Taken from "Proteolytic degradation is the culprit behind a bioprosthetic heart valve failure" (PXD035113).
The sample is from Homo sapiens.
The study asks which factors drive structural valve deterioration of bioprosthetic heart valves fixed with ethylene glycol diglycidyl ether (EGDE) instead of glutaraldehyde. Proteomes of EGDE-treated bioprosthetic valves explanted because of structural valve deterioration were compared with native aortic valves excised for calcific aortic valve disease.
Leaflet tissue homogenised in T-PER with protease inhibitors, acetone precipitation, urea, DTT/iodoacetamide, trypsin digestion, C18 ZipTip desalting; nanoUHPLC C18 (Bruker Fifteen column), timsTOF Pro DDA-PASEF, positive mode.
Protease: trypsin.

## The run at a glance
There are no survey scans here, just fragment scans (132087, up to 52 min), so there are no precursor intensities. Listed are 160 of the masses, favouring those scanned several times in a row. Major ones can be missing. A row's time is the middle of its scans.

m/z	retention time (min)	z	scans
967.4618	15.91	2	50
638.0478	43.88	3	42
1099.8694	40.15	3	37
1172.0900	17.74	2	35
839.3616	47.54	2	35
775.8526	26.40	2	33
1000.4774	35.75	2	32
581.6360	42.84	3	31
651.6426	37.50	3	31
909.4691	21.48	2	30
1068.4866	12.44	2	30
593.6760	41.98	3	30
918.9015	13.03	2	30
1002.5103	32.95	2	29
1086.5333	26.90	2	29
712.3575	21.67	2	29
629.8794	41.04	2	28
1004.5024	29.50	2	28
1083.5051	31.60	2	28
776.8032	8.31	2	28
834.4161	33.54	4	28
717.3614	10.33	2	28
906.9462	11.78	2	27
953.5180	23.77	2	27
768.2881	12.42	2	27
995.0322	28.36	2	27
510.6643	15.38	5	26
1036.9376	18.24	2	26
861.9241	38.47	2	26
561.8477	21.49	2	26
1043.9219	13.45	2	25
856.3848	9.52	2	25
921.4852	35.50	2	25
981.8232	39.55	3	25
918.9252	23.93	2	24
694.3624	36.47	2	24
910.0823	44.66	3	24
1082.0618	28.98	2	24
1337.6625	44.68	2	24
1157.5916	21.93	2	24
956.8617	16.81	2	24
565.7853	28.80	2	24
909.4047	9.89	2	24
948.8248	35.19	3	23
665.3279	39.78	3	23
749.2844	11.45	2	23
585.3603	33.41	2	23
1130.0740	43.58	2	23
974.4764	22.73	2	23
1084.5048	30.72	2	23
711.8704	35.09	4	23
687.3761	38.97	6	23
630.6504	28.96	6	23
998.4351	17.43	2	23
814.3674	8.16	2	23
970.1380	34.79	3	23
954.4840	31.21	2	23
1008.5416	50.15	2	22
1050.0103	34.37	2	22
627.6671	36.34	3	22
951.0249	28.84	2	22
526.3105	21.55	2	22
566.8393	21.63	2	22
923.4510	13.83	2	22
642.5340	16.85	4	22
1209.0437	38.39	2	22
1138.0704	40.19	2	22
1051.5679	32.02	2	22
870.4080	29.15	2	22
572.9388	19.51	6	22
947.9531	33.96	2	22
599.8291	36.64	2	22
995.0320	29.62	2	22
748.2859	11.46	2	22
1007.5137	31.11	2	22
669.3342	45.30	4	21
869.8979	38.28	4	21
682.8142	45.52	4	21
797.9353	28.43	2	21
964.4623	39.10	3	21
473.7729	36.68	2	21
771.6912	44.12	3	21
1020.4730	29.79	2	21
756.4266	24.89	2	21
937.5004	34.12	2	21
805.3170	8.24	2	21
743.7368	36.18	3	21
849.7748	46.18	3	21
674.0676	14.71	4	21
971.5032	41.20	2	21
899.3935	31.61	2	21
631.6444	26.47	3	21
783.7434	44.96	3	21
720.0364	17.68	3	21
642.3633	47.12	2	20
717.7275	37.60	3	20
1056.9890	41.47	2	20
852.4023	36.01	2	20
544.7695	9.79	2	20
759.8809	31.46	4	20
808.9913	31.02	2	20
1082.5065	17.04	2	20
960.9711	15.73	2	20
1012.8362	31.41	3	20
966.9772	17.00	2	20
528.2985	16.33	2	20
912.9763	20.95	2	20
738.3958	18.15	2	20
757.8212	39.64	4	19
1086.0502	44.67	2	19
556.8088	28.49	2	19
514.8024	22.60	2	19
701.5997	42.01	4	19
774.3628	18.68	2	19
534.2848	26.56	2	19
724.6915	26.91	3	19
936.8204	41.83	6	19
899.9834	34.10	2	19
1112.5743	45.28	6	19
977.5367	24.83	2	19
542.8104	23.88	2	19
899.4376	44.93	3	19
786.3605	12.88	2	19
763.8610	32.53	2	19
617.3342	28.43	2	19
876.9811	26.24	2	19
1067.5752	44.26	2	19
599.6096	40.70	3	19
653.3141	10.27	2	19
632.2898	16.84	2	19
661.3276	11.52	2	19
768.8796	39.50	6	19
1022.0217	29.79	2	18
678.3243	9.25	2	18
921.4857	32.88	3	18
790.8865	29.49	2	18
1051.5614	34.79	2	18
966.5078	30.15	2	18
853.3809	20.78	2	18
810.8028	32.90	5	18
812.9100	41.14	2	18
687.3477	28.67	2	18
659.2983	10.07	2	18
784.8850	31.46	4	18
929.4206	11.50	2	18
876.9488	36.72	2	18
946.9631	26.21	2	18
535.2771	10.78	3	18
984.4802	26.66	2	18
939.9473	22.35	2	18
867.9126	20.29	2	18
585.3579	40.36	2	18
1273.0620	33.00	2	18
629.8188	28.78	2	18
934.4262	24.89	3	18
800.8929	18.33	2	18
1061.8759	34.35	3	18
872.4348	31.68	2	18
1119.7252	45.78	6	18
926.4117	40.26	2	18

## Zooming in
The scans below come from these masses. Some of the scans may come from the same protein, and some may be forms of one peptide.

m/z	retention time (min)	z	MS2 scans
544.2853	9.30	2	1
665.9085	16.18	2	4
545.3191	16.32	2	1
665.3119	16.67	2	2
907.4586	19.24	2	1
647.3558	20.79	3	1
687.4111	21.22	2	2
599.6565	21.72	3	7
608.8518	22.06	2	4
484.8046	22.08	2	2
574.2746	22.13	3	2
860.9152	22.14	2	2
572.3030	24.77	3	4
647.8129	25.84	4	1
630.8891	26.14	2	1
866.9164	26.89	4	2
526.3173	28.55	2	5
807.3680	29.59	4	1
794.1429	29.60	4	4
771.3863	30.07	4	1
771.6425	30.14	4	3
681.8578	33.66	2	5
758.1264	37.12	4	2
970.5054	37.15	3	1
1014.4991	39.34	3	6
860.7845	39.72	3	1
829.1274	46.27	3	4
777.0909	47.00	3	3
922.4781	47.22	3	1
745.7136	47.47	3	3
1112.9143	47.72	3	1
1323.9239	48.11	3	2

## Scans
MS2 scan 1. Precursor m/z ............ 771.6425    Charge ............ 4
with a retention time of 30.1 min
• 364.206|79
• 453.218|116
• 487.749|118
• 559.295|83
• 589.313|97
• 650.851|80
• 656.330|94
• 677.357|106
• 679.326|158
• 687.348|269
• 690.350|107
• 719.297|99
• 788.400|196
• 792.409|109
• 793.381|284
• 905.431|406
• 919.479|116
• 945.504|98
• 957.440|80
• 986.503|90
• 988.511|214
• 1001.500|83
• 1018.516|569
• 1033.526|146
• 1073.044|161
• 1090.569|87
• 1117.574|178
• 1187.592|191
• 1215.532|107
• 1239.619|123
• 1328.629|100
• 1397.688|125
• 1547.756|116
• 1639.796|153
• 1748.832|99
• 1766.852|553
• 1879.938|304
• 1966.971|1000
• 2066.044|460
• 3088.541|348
Interpretation: KAC(+57.02)IGFGGNLVSIQNEKEQAFLTYHMK
Est. probability: 0.90
Assigned peaks:
453.218,b9^2
559.295,b11^2
656.330,y16^3
679.326,y5
792.409,y6
905.431,b9
1018.516,b10
1033.526,y17^2
1073.044,b20^2
1117.574,b11
1187.592,b12-NH3
1748.832,y14-H2O
1766.852,y14
1879.938,y15
1966.971,y16
2066.044,y17

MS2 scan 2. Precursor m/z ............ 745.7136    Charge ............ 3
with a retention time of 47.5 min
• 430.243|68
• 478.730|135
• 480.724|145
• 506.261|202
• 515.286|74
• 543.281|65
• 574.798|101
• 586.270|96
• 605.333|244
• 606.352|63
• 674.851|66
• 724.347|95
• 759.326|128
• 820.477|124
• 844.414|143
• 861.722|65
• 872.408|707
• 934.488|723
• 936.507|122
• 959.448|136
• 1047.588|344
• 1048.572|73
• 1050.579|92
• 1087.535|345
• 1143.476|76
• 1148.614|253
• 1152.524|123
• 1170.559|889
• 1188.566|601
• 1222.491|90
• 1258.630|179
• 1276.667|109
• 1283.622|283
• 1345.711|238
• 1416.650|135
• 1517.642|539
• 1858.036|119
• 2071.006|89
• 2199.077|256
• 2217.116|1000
Interpretation: SRDAEEAISQTIDTIVDMIK
Est. probability: 0.90
Assigned peaks:
506.261,y4
515.286,y9-H2O^2
586.270,b11-NH3^2
605.333,y5
759.326,b7
844.414,a8
872.408,b8
934.488,y8
959.448,b9
1047.588,y9
1148.614,y10
1170.559,b11-H2O
1188.566,b11
1276.667,y11
1283.622,b12-H2O
1345.711,y12-H2O
1416.650,b13
2071.006,b19-H2O

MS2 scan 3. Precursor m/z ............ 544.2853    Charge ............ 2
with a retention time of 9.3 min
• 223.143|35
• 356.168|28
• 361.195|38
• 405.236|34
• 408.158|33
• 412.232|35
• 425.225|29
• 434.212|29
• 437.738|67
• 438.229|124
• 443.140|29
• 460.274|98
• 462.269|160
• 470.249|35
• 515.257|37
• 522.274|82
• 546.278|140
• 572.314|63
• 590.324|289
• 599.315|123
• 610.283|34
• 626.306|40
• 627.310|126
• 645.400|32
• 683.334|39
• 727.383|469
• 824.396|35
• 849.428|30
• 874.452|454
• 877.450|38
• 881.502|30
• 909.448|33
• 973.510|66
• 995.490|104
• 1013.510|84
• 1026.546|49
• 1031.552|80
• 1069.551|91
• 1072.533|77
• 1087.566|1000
Interpretation: (+57.02)-GVFHQTVSR
Est. probability: 0.75
Assigned peaks:
437.738,y7^2
462.269,y4
572.314,y5-H2O
590.324,y5
626.306,b5
727.383,y6
874.452,y7
973.510,y8
1087.566,prec

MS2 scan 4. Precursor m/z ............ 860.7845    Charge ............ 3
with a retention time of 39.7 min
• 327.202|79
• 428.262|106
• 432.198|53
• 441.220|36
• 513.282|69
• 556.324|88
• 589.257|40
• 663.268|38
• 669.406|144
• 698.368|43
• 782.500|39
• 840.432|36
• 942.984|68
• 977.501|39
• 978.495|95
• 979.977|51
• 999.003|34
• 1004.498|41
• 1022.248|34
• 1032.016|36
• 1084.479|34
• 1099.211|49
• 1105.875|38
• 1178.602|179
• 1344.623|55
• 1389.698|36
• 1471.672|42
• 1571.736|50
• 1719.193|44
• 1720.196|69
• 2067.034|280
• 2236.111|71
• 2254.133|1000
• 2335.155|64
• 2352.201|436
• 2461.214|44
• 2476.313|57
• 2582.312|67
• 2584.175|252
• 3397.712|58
Interpretation: NLVWNAGALHYSDEVEIIQGLT(-18.01)R
Est. probability: 0.35
Assigned peaks:
327.202,b3
428.262,y4
513.282,b4
556.324,y5
669.406,y6
698.368,b6
782.500,y7
977.501,y18^2
1004.498,b18-NH3^2
2236.111,y20-H2O
2254.133,y20
2335.155,y21-H2O

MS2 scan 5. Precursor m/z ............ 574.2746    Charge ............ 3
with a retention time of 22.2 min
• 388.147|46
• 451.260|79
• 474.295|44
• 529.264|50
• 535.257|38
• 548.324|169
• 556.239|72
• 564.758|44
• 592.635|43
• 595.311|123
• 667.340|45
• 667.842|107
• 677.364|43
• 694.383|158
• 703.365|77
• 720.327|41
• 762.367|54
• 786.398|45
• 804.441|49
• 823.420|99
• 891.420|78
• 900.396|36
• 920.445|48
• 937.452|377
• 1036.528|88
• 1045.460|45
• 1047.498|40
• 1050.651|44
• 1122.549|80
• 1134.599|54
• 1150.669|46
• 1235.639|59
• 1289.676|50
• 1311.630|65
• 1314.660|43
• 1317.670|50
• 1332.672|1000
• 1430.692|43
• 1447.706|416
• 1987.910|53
Interpretation: C(+57.02)IDPIRC(+57.02)EEPYLR
Est. probability: 0.99
Assigned peaks:
451.260,y3
548.324,y4
677.364,y5
1122.549,y8
1235.639,y9
1314.660,y10-H2O
1332.672,y10
1430.692,y11-NH3
1447.706,y11

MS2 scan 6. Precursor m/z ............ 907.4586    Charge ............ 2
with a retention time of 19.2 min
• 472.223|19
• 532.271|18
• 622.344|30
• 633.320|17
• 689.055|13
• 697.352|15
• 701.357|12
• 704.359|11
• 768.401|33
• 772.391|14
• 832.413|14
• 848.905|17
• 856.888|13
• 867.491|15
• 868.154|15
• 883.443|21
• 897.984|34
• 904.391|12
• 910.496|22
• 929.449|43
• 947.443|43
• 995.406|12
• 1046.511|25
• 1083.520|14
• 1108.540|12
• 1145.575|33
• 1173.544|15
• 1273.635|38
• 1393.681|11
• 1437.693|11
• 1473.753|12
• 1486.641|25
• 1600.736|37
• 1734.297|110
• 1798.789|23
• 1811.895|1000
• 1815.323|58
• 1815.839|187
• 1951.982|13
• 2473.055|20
Interpretation: AAGAAAQQVVDQATEAGQK
Est. probability: 0.90
Assigned peaks:
532.271,y5
633.320,y6
701.357,y13^2
704.359,y7
768.401,b9
772.391,y15^2
832.413,y8
947.443,y9
1046.511,y10
1145.575,y11
1273.635,y12
1393.681,b15-H2O

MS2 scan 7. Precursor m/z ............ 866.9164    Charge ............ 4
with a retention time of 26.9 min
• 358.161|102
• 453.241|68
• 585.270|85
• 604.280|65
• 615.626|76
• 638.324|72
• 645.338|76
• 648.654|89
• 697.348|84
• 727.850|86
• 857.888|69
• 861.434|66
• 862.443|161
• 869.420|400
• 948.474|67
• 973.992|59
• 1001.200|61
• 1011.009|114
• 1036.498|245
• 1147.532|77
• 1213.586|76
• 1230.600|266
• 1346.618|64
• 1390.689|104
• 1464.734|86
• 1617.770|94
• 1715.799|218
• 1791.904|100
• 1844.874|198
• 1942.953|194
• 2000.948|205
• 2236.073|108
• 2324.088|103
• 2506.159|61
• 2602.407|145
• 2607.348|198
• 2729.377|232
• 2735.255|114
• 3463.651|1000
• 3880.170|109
Interpretation: DELVKFEPGQSYAGVVQYSHSQM(+15.99)QEHVSLR
Est. probability: 0.90
Assigned peaks:
358.161,b3
615.626,y15^3
648.654,y16^3
697.348,b12^2
727.850,y12^2
861.434,b7
1036.498,y18^2
1213.586,b11-NH3
1230.600,b11
1390.689,y12-CH4SO
1617.770,y13
1844.874,y15
2000.948,y17

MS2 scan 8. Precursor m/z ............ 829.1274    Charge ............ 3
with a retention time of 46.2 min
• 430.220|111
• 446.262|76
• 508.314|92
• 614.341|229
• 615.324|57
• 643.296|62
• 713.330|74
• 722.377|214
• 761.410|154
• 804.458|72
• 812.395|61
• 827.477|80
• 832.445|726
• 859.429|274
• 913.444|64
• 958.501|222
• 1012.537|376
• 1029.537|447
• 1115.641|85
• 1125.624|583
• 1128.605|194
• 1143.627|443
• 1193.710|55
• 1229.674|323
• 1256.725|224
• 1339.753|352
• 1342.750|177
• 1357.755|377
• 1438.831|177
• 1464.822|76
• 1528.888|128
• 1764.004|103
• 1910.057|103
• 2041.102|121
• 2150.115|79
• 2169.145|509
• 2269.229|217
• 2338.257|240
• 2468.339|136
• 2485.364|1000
Interpretation: RNPFVFAPTLLTVAVHFEEVAK
Est. probability: 0.99
Assigned peaks:
430.220,y7^2
446.262,y4
614.341,b5
615.324,y11^2
722.377,y6
761.410,b6
804.458,a7
827.477,y15^2
832.445,b7
859.429,y7
958.501,y8
1012.537,b9-H2O
1029.537,y9
1115.641,a10
1125.624,b10-H2O
1128.605,y10
1143.627,b10
1229.674,y11
1256.725,b11
1339.753,b12-H2O
1342.750,y12
1357.755,b12
1438.831,b13-H2O
1764.004,b16
2169.145,b19
2485.364,prec

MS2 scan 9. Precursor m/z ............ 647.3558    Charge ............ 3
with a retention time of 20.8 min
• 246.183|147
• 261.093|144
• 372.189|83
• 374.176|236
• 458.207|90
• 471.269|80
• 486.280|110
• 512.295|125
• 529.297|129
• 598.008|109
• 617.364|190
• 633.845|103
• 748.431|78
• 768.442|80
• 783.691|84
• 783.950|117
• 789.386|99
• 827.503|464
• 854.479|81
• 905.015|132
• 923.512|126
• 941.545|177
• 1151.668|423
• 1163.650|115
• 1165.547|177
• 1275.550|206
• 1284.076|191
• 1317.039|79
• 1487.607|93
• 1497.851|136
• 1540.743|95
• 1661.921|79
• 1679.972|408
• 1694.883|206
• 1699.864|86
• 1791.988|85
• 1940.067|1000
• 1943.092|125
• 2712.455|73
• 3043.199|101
Interpretation: MEIATKDPLNPIKQDVK
Est. probability: 0.99
Assigned peaks:
246.183,y2
261.093,b2
372.189,internal-KQD
374.176,b3
617.364,y5
748.431,y13^2
783.950,y14^2
789.386,b7
827.503,y7
905.015,y16^2
941.545,y8
1679.972,y15
1694.883,b15
1791.988,y16-NH3
1940.067,prec

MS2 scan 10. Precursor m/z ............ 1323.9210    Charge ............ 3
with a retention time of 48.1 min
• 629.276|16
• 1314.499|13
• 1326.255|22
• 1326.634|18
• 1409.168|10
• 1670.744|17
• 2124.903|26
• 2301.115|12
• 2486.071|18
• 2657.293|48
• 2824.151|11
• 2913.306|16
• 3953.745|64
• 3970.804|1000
Interpretation: DAEEAISQTIDTIVDM(+15.99)IKN(-17.03)NVEQVC(+57.02)C(+57.02)SFEC(+57.02)QPAR
Est. probability: 0.10
Could also be: DAEEAISQTIDTIVDM(+15.99)IKNN(-17.03)VEQVC(+57.02)C(+57.02)SFEC(+57.02)QPAR, 0.10; DAEEAISQ(-17.03)TIDTIVDM(+15.99)IKNNVEQVC(+57.02)C(+57.02)SFEC(+57.02)QPAR, 0.10; DAEEAISQTIDTIVDM(+15.99)IKNNVEQ(-17.03)VC(+57.02)C(+57.02)SFEC(+57.02)QPAR, 0.05
Assigned peaks (best match):
629.276,b6
1314.499,y10

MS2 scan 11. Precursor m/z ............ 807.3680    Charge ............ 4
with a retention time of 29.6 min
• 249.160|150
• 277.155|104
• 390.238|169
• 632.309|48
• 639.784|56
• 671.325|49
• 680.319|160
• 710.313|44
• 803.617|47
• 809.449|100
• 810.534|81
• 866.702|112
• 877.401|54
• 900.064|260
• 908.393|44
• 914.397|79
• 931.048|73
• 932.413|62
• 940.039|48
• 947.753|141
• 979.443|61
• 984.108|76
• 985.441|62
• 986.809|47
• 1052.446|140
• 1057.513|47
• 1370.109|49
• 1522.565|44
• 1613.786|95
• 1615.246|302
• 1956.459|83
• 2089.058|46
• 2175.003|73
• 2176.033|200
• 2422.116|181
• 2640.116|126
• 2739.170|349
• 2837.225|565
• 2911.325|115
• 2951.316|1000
Interpretation: YLIVVTDGHPLEGYKEPC(+57.02)GGLEDAVNEAK + an iron(III) ion in place of three protons (+52.911 Da) (site open)
Est. probability: 0.40
Assigned peaks:
249.160,a2
277.155,b2
390.238,b3
680.319,y13^2
914.397,b8
984.108,y27^3
2176.033,y20
2837.225,y26

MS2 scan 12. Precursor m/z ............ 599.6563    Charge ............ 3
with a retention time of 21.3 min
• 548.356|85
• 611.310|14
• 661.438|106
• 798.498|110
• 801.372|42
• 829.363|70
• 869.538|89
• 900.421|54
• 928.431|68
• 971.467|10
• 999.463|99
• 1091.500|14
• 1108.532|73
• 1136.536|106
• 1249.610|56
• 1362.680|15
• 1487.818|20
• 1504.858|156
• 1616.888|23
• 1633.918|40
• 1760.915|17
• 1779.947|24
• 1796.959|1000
Interpretation: YEGGREHVAHLLFLR
Est. probability: 0.99
Assigned peaks:
548.356,y4
661.438,y5
798.498,y6
829.363,b7
869.538,y7
928.431,b8
971.467,a9
999.463,b9
1108.532,a10
1136.536,b10
1249.610,b11
1362.680,b12
1487.818,y13-NH3
1504.858,y13
1616.888,y14-NH3
1633.918,y14
1796.959,prec

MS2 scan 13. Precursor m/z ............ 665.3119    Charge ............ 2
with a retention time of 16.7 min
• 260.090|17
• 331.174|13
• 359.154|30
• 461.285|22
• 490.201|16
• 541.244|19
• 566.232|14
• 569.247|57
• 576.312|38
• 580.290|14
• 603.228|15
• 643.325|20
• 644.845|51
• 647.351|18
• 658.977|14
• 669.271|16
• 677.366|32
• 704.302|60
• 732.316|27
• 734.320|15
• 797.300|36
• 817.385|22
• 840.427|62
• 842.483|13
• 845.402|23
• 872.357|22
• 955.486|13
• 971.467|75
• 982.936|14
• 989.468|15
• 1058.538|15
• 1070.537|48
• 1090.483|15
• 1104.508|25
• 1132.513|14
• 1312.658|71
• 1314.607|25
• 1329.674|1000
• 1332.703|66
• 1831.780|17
Interpretation: (+57.02)-SDVMYTDWKK
Est. probability: 0.55
Could also be: SD(+57.02)VMYTDWKK, 0.15
Assigned peaks (best match):
260.090,b2
359.154,b3
461.285,y3
490.201,b4
576.312,y4
677.366,y5
840.427,y6
971.467,y7
1070.537,y8

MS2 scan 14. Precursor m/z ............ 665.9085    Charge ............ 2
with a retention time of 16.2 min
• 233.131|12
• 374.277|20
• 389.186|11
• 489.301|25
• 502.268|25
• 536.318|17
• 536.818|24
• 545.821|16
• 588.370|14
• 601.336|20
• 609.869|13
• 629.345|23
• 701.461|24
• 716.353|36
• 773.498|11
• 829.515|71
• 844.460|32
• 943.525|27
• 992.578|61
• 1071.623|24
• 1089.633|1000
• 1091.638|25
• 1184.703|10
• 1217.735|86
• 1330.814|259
Interpretation: LKPYGALVDKVK
Est. probability: 0.99
Assigned peaks:
374.277,y3
489.301,y4
502.268,internal-PYGAL
536.318,y10-H2O^2
588.370,y5
601.336,internal-PYGALV
701.461,y6
829.515,y8
992.578,y9
1071.623,y10-H2O
1089.633,y10
1184.703,b11
1217.735,y11
1330.814,prec

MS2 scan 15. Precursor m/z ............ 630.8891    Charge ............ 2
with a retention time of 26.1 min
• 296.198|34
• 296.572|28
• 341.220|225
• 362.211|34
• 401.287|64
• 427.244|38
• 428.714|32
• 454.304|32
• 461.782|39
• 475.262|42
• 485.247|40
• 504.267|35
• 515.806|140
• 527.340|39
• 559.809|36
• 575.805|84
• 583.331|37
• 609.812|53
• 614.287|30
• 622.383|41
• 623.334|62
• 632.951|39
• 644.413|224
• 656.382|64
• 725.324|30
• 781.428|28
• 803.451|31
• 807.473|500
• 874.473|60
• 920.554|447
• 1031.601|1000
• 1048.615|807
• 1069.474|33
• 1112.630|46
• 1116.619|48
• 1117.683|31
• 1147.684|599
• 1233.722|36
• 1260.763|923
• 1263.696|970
Interpretation: IVQIYKDLLR
Est. probability: 0.99
Assigned peaks:
341.220,b3
401.287,y3
454.304,b4
515.806,y8-H2O^2
644.413,y5
807.473,y6
920.554,y7
1031.601,y8-NH3
1048.615,y8
1147.684,y9
1260.763,prec

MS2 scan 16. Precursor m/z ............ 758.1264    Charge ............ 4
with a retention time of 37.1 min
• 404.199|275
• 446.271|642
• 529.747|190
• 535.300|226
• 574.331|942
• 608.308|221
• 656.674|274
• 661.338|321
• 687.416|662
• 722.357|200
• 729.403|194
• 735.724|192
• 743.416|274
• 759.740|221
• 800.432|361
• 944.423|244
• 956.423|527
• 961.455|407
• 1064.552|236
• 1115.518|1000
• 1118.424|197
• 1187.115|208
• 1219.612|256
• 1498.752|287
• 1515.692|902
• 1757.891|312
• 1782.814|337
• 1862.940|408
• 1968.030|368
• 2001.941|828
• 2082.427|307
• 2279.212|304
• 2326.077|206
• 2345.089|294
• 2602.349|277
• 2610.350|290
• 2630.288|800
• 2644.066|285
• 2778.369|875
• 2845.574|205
Interpretation: C(+57.02)DRNLVWNAGALHYSDEVEIIQGLTR
Est. probability: 0.60
Assigned peaks:
446.271,y4
529.747,b8^2
574.331,y5
687.416,y6
1115.518,b19^2
2326.077,b20-NH3

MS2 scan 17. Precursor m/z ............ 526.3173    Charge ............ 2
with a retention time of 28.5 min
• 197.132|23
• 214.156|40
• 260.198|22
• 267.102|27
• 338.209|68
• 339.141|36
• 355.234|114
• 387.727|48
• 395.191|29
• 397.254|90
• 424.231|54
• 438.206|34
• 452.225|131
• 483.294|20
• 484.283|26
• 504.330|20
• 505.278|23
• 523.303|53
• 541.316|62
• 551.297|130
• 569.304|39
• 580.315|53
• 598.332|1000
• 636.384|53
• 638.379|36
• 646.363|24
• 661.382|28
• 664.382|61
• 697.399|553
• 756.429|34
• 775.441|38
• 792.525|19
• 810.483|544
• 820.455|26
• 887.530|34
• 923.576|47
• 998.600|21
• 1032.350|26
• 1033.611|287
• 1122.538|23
Interpretation: QLLVGGSHLK
Est. probability: 0.99
Assigned peaks:
214.156,a2
260.198,y2
338.209,b3-NH3
339.141,internal-GGSH
355.234,b3
397.254,y3
484.283,y4
523.303,y5-H2O
541.316,y5
580.315,y6-H2O
598.332,y6
697.399,y7
810.483,y8
923.576,y9

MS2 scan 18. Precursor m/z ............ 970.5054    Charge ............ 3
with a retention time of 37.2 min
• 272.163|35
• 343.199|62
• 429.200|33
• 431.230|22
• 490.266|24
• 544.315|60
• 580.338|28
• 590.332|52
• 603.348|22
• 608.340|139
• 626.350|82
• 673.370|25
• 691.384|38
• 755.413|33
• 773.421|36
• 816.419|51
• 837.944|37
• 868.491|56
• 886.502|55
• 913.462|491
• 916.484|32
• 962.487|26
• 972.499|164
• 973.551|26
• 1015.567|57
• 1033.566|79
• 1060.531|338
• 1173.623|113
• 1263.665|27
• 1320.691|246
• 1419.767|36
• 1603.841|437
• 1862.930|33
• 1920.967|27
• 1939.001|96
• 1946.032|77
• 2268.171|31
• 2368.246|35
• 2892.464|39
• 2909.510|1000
Interpretation: DLEALVTDKSFIGQQFAVGSHVYSVAK
Est. probability: 0.60
Assigned peaks:
429.200,b4
2368.246,y22
2909.510,prec

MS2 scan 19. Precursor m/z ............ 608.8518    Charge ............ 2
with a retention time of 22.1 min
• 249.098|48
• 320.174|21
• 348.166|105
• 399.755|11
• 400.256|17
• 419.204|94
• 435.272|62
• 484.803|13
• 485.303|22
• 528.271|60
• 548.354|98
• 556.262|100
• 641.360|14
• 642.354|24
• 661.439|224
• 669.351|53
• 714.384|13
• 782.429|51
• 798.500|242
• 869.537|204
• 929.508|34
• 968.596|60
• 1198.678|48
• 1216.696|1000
Relative to scan 12, this peptide measures about 580.26 Da lighter. Shared peaks include scan 12's y4, y5, y6 and y7. Shifted by that mass: that scan's b7 to 249.098 (b2 here), b8 to 348.166 (b3 here), b9 to 419.204 (b4 here), b11 to 669.351 (b6 here), b12 to 782.429 (b7 here).
Interpretation: (-18.01)-EHVAHLLFLR
Est. probability: 0.70
Assigned peaks:
249.098,b2
320.174,a3
348.166,b3
399.755,y6^2
419.204,b4
435.272,y3
484.803,y8^2
528.271,a5
548.354,y4
556.262,b5
661.439,y5
669.351,b6
782.429,b7
798.500,y6
869.537,y7
929.508,b8
968.596,y8
1216.696,prec

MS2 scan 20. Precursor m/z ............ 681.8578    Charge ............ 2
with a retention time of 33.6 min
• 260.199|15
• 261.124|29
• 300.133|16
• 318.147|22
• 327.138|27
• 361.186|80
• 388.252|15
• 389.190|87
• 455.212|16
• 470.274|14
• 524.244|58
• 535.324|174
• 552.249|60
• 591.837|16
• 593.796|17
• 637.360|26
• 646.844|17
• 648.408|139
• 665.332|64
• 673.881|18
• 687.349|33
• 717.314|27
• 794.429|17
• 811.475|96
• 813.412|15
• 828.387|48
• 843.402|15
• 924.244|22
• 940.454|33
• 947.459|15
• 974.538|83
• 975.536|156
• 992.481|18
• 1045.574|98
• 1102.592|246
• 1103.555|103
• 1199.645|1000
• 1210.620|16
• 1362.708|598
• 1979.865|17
Interpretation: YPGAYYIFQIK
Est. probability: 0.99
Assigned peaks:
260.199,y2
261.124,b2
300.133,b3-H2O
318.147,b3
388.252,y3
535.324,y4
552.249,b5
648.408,y5
665.332,internal-PGAYYI
811.475,y6
828.387,b7
974.538,y7
1045.574,y8
1102.592,y9
1199.645,y10
1362.708,prec

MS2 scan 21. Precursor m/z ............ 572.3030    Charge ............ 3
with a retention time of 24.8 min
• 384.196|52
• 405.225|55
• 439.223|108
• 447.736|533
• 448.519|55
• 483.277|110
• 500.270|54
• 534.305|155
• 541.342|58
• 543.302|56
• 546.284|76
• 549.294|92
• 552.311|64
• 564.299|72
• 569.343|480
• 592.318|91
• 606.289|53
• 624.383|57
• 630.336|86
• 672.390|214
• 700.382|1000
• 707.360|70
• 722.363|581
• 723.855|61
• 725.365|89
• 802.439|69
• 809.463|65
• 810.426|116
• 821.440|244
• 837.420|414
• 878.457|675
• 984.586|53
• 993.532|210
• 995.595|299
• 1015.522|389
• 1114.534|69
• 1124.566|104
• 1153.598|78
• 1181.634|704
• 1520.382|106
Interpretation: IRIDAMHGVMGPYVR
Est. probability: 0.99
Assigned peaks:
439.223,b8-NH3^2
447.736,b8^2
534.305,y4
552.311,b5-NH3
569.343,b5
672.390,a6
700.382,b6
722.363,y6
821.440,y7
878.457,y8
993.532,b9
1015.522,y9
1124.566,b10

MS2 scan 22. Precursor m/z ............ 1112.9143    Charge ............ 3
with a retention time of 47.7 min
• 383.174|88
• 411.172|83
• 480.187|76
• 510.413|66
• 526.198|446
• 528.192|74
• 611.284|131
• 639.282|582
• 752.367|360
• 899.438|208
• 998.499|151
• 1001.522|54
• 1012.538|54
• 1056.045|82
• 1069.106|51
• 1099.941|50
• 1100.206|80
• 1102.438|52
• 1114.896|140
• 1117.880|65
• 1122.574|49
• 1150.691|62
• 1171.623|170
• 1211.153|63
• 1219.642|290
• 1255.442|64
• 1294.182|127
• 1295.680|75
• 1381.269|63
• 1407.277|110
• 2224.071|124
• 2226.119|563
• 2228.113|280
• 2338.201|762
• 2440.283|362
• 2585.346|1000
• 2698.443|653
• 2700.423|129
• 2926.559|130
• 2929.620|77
Interpretation: C(+39.99)GPIDLLFVLDSSESIGLQNFEIAKDFVVK
Est. probability: 0.35
Assigned peaks:
383.174,a4
411.172,b4
526.198,b5
611.284,a6
639.282,b6
752.367,b7
899.438,b8
998.499,b9
1012.538,y18^2
1056.045,y19^2
1211.153,y22-NH3^2
1219.642,y22^2
2226.119,y20
2585.346,y23
2698.443,y24
2926.559,y26

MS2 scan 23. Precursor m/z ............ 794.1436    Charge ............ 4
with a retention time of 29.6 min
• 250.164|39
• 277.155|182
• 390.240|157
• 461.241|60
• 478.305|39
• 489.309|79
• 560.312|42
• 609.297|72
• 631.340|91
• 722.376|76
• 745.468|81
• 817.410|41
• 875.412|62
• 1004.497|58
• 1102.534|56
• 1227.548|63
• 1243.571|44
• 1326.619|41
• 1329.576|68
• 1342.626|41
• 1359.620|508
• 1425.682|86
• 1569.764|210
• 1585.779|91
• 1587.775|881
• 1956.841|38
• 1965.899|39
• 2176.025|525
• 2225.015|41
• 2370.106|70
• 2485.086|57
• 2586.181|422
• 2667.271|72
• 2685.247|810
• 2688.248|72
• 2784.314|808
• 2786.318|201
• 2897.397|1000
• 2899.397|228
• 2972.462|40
Interpretation: YLIVVTDGHPLEGYKEPC(+57.02)GGLEDAVNEAK
Est. probability: 0.99
Assigned peaks:
277.155,b2
390.240,b3
461.241,y4
489.309,b4
560.312,y5
631.340,y6
875.412,y8
1102.534,y11
1359.620,y13
1965.899,y18
2176.025,y20
2370.106,y22
2586.181,y24
2685.247,y25
2784.314,y26
2897.397,y27

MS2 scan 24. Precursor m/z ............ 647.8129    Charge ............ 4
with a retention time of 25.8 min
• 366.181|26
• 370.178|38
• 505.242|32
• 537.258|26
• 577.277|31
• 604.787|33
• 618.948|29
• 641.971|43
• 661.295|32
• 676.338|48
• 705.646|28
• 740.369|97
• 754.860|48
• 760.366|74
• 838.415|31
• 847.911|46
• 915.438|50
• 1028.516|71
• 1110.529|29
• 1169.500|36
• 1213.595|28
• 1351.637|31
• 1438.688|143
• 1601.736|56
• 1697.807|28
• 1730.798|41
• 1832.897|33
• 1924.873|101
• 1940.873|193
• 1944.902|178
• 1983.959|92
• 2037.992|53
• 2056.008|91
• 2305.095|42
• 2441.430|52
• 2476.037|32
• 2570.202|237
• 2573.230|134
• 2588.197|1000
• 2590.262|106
Interpretation: PGQSYAGVVQYSHSQMQEHVSLR
Est. probability: 0.90
Assigned peaks:
366.181,internal-EHV
370.178,b4
577.277,y14^3
661.295,b7
676.338,y11^2
705.646,b19^3
740.369,y19^3
760.366,b8
1028.516,y18^2
1110.529,y9-NH3
1351.637,y11
1438.688,y12
1601.736,y13
2037.992,y18-H2O
2056.008,y18

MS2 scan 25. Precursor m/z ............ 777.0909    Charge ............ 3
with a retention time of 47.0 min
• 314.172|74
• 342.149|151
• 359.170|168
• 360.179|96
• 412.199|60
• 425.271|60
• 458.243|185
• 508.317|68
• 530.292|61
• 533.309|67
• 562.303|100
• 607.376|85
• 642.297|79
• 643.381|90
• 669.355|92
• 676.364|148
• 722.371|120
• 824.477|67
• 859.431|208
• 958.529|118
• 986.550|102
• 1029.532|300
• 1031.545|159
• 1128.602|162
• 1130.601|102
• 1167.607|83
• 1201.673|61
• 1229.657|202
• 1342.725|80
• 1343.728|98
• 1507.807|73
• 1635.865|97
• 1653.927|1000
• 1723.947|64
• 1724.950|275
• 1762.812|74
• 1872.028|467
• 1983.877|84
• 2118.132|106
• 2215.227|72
Compared with scan 8, the neutral mass is about 156.11 Da lighter. Recurring here: that scan's y6, y7, y9, y10, y11 and y12. Shifted by that mass: scan 8's b5 to 458.243 (b4 here).
Interpretation: NPFVFAPTLLTVAVHFEEVAK
Est. probability: 0.99
Assigned peaks:
342.149,b3-NH3
359.170,b3
458.243,b4
562.303,internal-PFVFA
722.371,y6
859.431,y7
1029.532,y9
1128.602,y10
1201.673,b11
1229.657,y11
1342.725,y12
1343.728,y12+i
1653.927,y15
1724.950,y16
1872.028,y17
2118.132,y19
2215.227,y20

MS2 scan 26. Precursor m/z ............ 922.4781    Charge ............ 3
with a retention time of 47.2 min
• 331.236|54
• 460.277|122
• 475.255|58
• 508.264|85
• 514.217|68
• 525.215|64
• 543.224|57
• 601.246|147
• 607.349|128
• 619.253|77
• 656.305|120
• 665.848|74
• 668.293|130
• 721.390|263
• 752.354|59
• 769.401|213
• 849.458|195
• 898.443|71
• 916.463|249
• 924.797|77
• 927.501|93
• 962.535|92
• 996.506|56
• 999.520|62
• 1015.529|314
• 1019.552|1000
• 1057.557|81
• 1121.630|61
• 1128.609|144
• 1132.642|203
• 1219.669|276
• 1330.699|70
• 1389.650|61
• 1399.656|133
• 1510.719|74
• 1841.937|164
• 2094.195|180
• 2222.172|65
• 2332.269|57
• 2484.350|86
Interpretation: C(+57.02)GPIDLLFVLDSSESIGLQNFEIAK
Est. probability: 0.99
Assigned peaks:
331.236,y3
460.277,y4
475.255,internal-FVLD
525.215,b5-H2O
543.224,b5
607.349,y5
656.305,b6
665.848,y12-H2O^2
721.390,y6
769.401,b7
849.458,y7
898.443,b8-H2O
916.463,b8
962.535,y8
1015.529,b9
1019.552,y9
1128.609,b10
1132.642,y10
1219.669,y11
1330.699,y12-H2O

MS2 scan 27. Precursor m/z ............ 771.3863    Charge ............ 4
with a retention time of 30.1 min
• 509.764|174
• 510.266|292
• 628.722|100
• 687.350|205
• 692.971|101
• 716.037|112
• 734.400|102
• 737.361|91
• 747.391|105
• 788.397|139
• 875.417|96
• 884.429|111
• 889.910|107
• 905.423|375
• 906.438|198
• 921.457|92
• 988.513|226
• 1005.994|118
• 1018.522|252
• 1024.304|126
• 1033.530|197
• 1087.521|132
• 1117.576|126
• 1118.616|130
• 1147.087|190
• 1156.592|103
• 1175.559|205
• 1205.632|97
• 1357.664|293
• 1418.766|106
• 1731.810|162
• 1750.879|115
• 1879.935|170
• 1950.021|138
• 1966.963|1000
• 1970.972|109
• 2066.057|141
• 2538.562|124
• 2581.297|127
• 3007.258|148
Interpretation: no reliable match

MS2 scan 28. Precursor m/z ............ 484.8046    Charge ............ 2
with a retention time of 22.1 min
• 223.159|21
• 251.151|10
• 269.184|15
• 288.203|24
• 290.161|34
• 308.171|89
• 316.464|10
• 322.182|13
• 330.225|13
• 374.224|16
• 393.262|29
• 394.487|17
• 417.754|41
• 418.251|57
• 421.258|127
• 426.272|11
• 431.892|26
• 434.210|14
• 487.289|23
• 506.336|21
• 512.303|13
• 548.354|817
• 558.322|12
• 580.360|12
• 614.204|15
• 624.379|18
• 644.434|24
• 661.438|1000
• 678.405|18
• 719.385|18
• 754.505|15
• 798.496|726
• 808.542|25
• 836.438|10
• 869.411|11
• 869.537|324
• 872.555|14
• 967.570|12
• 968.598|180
Compared with scan 12, the neutral mass is about 828.35 Da lighter. Recurring here: that scan's y4, y5, y6 and y7. Moved by the same mass: scan 12's b11 to 421.258 (b4 here).
Interpretation: VAHLLFLR
Est. probability: 0.99
Assigned peaks:
251.151,internal-HL
288.203,y2
290.161,b3-H2O
308.171,b3
393.262,a4
421.258,b4
548.354,y4
661.438,y5
798.496,y6
869.537,y7
968.598,prec

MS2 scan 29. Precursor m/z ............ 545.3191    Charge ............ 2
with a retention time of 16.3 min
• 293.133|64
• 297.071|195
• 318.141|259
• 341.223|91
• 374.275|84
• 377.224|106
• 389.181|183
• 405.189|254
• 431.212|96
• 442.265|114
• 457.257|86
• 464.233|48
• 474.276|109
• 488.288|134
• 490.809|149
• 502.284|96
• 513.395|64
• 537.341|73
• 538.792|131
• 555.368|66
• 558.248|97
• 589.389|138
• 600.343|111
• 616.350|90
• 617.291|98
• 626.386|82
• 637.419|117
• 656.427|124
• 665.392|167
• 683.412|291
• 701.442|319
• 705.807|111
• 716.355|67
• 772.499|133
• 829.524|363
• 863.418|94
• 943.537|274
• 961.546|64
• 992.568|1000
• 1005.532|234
Against scan 14, this peptide measures about 241.18 Da lighter. The peaks in common include scan 14's y3, y8 and y9. Shifted by that mass: that scan's b11 to 943.537 (b9 here).
Interpretation: PYGALVDKVK
Est. probability: 0.99
Assigned peaks:
318.141,b3
374.275,y3
389.181,b4
442.265,internal-VDKV
488.288,y9-NH3^2
701.442,y6
716.355,b7
772.499,y7
829.524,y8
943.537,b9
992.568,y9

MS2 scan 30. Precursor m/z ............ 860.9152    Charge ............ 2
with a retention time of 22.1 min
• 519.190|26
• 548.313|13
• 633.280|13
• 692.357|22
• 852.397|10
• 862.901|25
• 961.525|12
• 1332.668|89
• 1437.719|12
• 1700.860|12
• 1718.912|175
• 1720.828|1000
Interpretation: C(+57.02)IDPIRC(+57.02)EEPYLR
Est. probability: 0.60
Assigned peaks:
548.313,y4
852.397,prec-NH3^2
1332.668,y10

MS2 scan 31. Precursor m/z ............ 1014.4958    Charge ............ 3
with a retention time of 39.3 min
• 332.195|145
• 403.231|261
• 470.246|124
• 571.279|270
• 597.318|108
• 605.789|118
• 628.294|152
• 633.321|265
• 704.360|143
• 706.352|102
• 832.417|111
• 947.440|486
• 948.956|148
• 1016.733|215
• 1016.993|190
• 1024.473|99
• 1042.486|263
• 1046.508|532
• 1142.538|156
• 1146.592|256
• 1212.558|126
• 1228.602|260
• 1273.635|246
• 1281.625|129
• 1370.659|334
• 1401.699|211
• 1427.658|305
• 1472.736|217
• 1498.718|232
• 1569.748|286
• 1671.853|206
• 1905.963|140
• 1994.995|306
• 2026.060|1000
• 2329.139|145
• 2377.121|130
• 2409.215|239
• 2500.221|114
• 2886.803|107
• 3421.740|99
Relative to scan 6, the neutral mass is about 1227.56 Da heavier. The peaks in common include that scan's y6, y7, y8, y9, y10 and y12.
Interpretation: QQVEGTAQEAVSAAGAAAQQVVDQATEAGQK
Est. probability: 0.99
Assigned peaks:
332.195,y3
403.231,y4
633.321,y6
704.360,y7
832.417,y8
947.440,y9
1024.473,b10-H2O
1042.486,b10
1046.508,y10
1228.602,b12
1273.635,y12
1281.625,b13-H2O
1370.659,b14
1401.699,y13
1427.658,b15
1472.736,y14
1498.718,b16
1569.748,b17
1671.853,y17
2500.221,y26

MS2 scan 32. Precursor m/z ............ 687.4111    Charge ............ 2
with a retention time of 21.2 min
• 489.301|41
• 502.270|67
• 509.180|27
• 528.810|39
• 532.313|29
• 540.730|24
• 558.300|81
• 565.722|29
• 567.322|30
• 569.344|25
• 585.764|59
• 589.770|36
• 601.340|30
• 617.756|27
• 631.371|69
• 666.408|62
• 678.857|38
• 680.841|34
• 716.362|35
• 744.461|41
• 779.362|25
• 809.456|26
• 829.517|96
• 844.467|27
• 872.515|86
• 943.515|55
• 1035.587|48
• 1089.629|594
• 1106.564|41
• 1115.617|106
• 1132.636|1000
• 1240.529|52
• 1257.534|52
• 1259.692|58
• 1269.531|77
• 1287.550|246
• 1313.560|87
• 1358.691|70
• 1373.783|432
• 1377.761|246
Interpretation: LKPYGALVDK(+43.01)VK
Est. probability: 0.45
Could also be: LKPYGALVDKVK(+43.01), 0.40
Assigned peaks (best match):
532.313,y4
558.300,y10-NH3^2
631.371,y5
744.461,y6
872.515,y8
1035.587,y9
1115.617,y10-NH3
1132.636,y10

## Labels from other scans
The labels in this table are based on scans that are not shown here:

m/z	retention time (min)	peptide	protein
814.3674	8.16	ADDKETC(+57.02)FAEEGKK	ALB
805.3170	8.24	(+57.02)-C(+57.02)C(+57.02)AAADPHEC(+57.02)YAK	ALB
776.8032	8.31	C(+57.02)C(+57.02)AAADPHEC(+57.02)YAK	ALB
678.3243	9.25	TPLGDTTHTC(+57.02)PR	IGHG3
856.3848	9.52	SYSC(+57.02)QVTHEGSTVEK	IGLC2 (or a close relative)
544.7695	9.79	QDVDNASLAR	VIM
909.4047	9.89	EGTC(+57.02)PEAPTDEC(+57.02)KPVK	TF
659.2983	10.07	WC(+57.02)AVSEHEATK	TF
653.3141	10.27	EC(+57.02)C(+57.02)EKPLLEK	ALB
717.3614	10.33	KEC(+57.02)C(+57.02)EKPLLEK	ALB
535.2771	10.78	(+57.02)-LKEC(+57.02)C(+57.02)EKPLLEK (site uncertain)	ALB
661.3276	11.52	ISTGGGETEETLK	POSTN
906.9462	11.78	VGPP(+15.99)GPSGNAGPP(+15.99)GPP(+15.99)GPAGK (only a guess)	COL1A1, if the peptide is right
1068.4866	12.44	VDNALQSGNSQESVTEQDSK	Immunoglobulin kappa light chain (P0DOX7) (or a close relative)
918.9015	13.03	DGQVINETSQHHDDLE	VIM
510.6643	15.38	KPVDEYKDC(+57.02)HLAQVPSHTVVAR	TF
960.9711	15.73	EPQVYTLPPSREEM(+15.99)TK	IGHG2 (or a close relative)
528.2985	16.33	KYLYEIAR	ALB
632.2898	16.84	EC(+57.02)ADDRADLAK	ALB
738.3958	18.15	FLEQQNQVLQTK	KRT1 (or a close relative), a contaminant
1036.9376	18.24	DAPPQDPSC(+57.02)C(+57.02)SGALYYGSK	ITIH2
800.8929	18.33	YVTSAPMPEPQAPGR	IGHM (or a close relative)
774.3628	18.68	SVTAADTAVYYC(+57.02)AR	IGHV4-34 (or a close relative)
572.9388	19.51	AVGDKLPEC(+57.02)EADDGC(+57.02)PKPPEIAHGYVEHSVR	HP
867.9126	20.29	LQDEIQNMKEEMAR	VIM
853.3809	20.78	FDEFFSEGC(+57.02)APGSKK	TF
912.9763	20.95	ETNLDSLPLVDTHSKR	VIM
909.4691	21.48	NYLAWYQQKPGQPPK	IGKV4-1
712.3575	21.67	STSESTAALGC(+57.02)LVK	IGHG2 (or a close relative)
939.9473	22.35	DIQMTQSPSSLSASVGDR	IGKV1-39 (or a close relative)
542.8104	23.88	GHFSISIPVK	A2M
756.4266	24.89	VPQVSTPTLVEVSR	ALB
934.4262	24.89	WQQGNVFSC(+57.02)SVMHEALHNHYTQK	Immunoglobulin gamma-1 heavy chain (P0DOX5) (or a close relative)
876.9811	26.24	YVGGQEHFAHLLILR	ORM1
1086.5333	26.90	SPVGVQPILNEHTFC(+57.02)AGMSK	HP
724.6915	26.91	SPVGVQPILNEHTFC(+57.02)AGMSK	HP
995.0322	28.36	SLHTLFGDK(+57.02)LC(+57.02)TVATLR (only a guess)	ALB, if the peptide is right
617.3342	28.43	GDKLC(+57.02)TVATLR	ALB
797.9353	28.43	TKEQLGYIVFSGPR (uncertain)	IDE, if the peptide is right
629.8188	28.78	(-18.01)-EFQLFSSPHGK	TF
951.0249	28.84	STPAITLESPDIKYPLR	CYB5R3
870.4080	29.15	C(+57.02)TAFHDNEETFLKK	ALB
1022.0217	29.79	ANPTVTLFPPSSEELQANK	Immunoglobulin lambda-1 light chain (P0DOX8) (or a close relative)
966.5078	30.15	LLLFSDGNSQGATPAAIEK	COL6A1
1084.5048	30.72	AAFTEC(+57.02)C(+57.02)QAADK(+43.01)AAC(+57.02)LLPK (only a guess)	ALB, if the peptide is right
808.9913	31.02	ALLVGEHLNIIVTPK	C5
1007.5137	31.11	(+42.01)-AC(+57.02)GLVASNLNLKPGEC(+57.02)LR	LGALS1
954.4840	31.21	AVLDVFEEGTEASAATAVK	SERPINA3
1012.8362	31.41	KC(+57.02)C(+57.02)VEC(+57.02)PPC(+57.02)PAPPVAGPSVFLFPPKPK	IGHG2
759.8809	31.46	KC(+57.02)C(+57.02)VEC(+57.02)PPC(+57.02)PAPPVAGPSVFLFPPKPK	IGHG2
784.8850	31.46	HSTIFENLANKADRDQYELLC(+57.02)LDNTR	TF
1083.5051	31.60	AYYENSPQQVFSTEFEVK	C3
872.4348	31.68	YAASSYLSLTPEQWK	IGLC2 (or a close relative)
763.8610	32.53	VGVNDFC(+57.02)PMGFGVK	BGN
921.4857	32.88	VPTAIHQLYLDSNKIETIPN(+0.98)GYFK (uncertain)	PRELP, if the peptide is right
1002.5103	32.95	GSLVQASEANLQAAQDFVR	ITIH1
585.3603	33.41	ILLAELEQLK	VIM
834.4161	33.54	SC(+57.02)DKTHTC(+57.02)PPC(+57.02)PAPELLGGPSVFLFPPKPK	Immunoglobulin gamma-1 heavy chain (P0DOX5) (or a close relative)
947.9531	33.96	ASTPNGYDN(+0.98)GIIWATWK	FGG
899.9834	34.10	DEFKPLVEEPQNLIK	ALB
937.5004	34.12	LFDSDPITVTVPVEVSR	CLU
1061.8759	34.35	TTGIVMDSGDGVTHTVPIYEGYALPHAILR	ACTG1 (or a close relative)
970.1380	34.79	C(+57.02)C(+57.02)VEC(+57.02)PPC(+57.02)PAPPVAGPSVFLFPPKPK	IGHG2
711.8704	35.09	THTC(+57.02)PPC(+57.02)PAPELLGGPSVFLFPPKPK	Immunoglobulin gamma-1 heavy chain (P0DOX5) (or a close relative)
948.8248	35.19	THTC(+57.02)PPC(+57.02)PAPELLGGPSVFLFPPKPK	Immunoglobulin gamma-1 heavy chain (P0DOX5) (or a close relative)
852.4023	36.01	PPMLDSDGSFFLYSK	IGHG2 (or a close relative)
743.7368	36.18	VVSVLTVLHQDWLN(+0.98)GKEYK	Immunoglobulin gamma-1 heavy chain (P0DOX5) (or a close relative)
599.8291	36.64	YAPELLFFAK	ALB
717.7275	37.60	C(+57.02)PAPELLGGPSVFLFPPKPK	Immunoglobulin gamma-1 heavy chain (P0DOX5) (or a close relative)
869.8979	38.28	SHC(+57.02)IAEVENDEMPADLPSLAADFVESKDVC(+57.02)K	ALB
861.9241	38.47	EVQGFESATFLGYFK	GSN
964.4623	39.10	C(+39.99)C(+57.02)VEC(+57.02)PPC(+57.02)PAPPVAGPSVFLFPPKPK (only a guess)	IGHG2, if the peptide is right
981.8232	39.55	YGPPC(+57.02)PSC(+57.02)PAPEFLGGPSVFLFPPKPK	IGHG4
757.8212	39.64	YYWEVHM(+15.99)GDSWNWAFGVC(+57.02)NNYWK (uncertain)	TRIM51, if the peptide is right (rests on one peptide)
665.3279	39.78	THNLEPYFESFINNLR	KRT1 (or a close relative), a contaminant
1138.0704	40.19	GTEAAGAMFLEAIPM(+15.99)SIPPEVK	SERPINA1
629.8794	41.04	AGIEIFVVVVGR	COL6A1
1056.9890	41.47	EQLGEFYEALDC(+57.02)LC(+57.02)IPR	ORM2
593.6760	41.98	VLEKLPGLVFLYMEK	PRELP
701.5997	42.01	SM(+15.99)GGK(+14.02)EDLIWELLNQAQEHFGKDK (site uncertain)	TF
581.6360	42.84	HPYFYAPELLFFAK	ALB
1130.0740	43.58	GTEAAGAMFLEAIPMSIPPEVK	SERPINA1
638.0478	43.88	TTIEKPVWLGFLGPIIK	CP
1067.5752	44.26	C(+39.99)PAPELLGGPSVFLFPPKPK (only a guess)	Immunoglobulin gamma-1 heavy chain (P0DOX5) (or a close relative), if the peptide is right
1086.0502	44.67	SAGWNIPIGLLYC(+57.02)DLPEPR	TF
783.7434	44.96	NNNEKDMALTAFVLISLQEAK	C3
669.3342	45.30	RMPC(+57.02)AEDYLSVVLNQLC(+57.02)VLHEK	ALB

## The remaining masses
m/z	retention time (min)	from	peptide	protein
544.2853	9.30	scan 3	(+57.02)-GVFHQTVSR (uncertain)	COL6A1, if the peptide is right
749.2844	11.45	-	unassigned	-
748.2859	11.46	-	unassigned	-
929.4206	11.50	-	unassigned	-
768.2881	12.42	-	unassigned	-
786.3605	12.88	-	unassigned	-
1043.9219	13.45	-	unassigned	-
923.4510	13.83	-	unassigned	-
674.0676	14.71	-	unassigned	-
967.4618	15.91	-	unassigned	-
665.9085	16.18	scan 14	LKPYGALVDKVK	COL6A1
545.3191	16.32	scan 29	PYGALVDKVK	COL6A1
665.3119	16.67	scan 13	(+57.02)-SDVMYTDWKK (uncertain)	ORM2, if the peptide is right
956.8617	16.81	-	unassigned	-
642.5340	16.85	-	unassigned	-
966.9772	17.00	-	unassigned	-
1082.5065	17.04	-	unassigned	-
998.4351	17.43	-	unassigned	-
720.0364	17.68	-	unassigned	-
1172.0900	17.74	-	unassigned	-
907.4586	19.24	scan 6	AAGAAAQQVVDQATEAGQK	ADIRF
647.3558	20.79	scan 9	MEIATKDPLNPIKQDVK	PPA1
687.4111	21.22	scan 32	LKPYGALVDK(+43.01)VK (site uncertain)	COL6A1
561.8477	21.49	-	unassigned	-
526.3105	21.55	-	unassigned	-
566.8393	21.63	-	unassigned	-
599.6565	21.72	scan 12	YEGGREHVAHLLFLR	ORM2
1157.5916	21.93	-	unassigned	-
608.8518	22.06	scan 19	(-18.01)-EHVAHLLFLR (uncertain)	ORM2, if the peptide is right
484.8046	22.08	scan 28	VAHLLFLR	ORM2
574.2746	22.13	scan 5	C(+57.02)IDPIRC(+57.02)EEPYLR	FBLN5
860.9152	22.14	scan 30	C(+57.02)IDPIRC(+57.02)EEPYLR (uncertain)	FBLN5, if the peptide is right
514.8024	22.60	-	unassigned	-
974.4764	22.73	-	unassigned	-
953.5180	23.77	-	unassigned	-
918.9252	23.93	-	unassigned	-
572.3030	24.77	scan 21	IRIDAMHGVMGPYVR	PGM5
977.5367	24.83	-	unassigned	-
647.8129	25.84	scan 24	PGQSYAGVVQYSHSQMQEHVSLR	COL6A1
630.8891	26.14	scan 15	IVQIYKDLLR	AFM
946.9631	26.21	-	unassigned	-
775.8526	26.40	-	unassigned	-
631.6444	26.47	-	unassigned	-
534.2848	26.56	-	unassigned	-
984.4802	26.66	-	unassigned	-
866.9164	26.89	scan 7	DELVKFEPGQSYAGVVQYSHSQM(+15.99)QEHVSLR	COL6A1
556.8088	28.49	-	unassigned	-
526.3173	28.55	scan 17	QLLVGGSHLK	COL6A1
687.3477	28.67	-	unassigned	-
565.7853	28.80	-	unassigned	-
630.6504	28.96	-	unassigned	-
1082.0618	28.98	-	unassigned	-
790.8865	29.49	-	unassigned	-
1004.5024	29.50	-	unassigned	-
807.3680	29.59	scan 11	YLIVVTDGHPLEGYKEPC(+57.02)GGLEDAVNEAK and an iron(III) ion in place of three protons (+52.911 Da), position not fixed by the fragments (only a guess)	COL6A1, if the peptide is right
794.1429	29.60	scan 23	YLIVVTDGHPLEGYKEPC(+57.02)GGLEDAVNEAK	COL6A1
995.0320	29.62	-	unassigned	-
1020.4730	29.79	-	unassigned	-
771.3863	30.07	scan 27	unassigned	-
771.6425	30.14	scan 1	KAC(+57.02)IGFGGNLVSIQNEKEQAFLTYHMK	MRC1
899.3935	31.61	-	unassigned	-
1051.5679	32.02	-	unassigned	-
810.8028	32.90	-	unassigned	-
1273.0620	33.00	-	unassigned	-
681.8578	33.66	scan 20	YPGAYYIFQIK	FBLN5
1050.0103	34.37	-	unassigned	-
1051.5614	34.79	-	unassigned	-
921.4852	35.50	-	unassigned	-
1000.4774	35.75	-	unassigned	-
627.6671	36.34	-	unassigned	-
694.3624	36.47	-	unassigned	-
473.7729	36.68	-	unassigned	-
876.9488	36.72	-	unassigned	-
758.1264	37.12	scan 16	C(+57.02)DRNLVWNAGALHYSDEVEIIQGLTR (uncertain)	COL6A1, if the peptide is right
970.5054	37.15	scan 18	DLEALVTDKSFIGQQFAVGSHVYSVAK (uncertain)	PGM5, if the peptide is right
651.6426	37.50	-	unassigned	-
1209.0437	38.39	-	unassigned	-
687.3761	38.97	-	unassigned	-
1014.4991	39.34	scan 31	QQVEGTAQEAVSAAGAAAQQVVDQATEAGQK	ADIRF
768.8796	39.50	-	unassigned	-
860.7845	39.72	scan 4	NLVWNAGALHYSDEVEIIQGLT(-18.01)R (only a guess)	COL6A1, if the peptide is right
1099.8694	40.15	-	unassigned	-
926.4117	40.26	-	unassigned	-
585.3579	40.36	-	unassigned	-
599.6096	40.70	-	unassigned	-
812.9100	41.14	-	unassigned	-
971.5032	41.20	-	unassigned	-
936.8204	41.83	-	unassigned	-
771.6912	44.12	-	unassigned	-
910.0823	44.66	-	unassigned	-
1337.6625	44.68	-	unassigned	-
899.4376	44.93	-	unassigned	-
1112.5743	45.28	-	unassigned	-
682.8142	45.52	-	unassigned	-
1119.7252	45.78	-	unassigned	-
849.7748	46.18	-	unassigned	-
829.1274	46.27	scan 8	RNPFVFAPTLLTVAVHFEEVAK	AFM
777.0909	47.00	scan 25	NPFVFAPTLLTVAVHFEEVAK	AFM
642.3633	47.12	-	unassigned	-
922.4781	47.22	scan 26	C(+57.02)GPIDLLFVLDSSESIGLQNFEIAK	COL6A1
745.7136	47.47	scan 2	SRDAEEAISQTIDTIVDMIK	COL6A1
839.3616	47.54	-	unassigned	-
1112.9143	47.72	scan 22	C(+39.99)GPIDLLFVLDSSESIGLQNFEIAKDFVVK (only a guess)	COL6A1, if the peptide is right
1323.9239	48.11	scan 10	DAEEAISQTIDTIVDM(+15.99)IKN(-17.03)NVEQVC(+57.02)C(+57.02)SFEC(+57.02)QPAR (only a guess)	COL6A1, if the peptide is right
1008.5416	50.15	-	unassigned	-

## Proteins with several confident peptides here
- Scans 2, 7, 14, 17, 23, 24, 26, 29 and 32: 8 peptides of Collagen alpha-1(VI) chain (COL6A1, P12109). These scans cover residues 52-63, 139-148, 152-180, 221-240, 611-635 and 648-677 of its 1028 residues. Scans 3, 4, 10, 11, 16 and 22 may belong here too.
- Scans 5 and 20: 2 peptides of Fibulin-5 (FBLN5, Q9UBX5). These scans cover residues 314-326 and 374-384 of its 448 residues. Scan 30 may belong here too.
- Scans 6 and 31: 2 peptides of Adipogenesis regulatory factor (ADIRF, Q15847). These scans cover residues 11-41 of its 76 residues.
- Scans 8, 15 and 25: 3 peptides of Afamin (AFM, P43652). These scans cover residues 169-190 and 373-382 of its 599 residues.
- Scans 12 and 28: 2 peptides of Alpha-1-acid glycoprotein 2 (ORM2, P19652). These scans cover residues 109-123 of its 201 residues. Scans 13 and 19 may belong here too.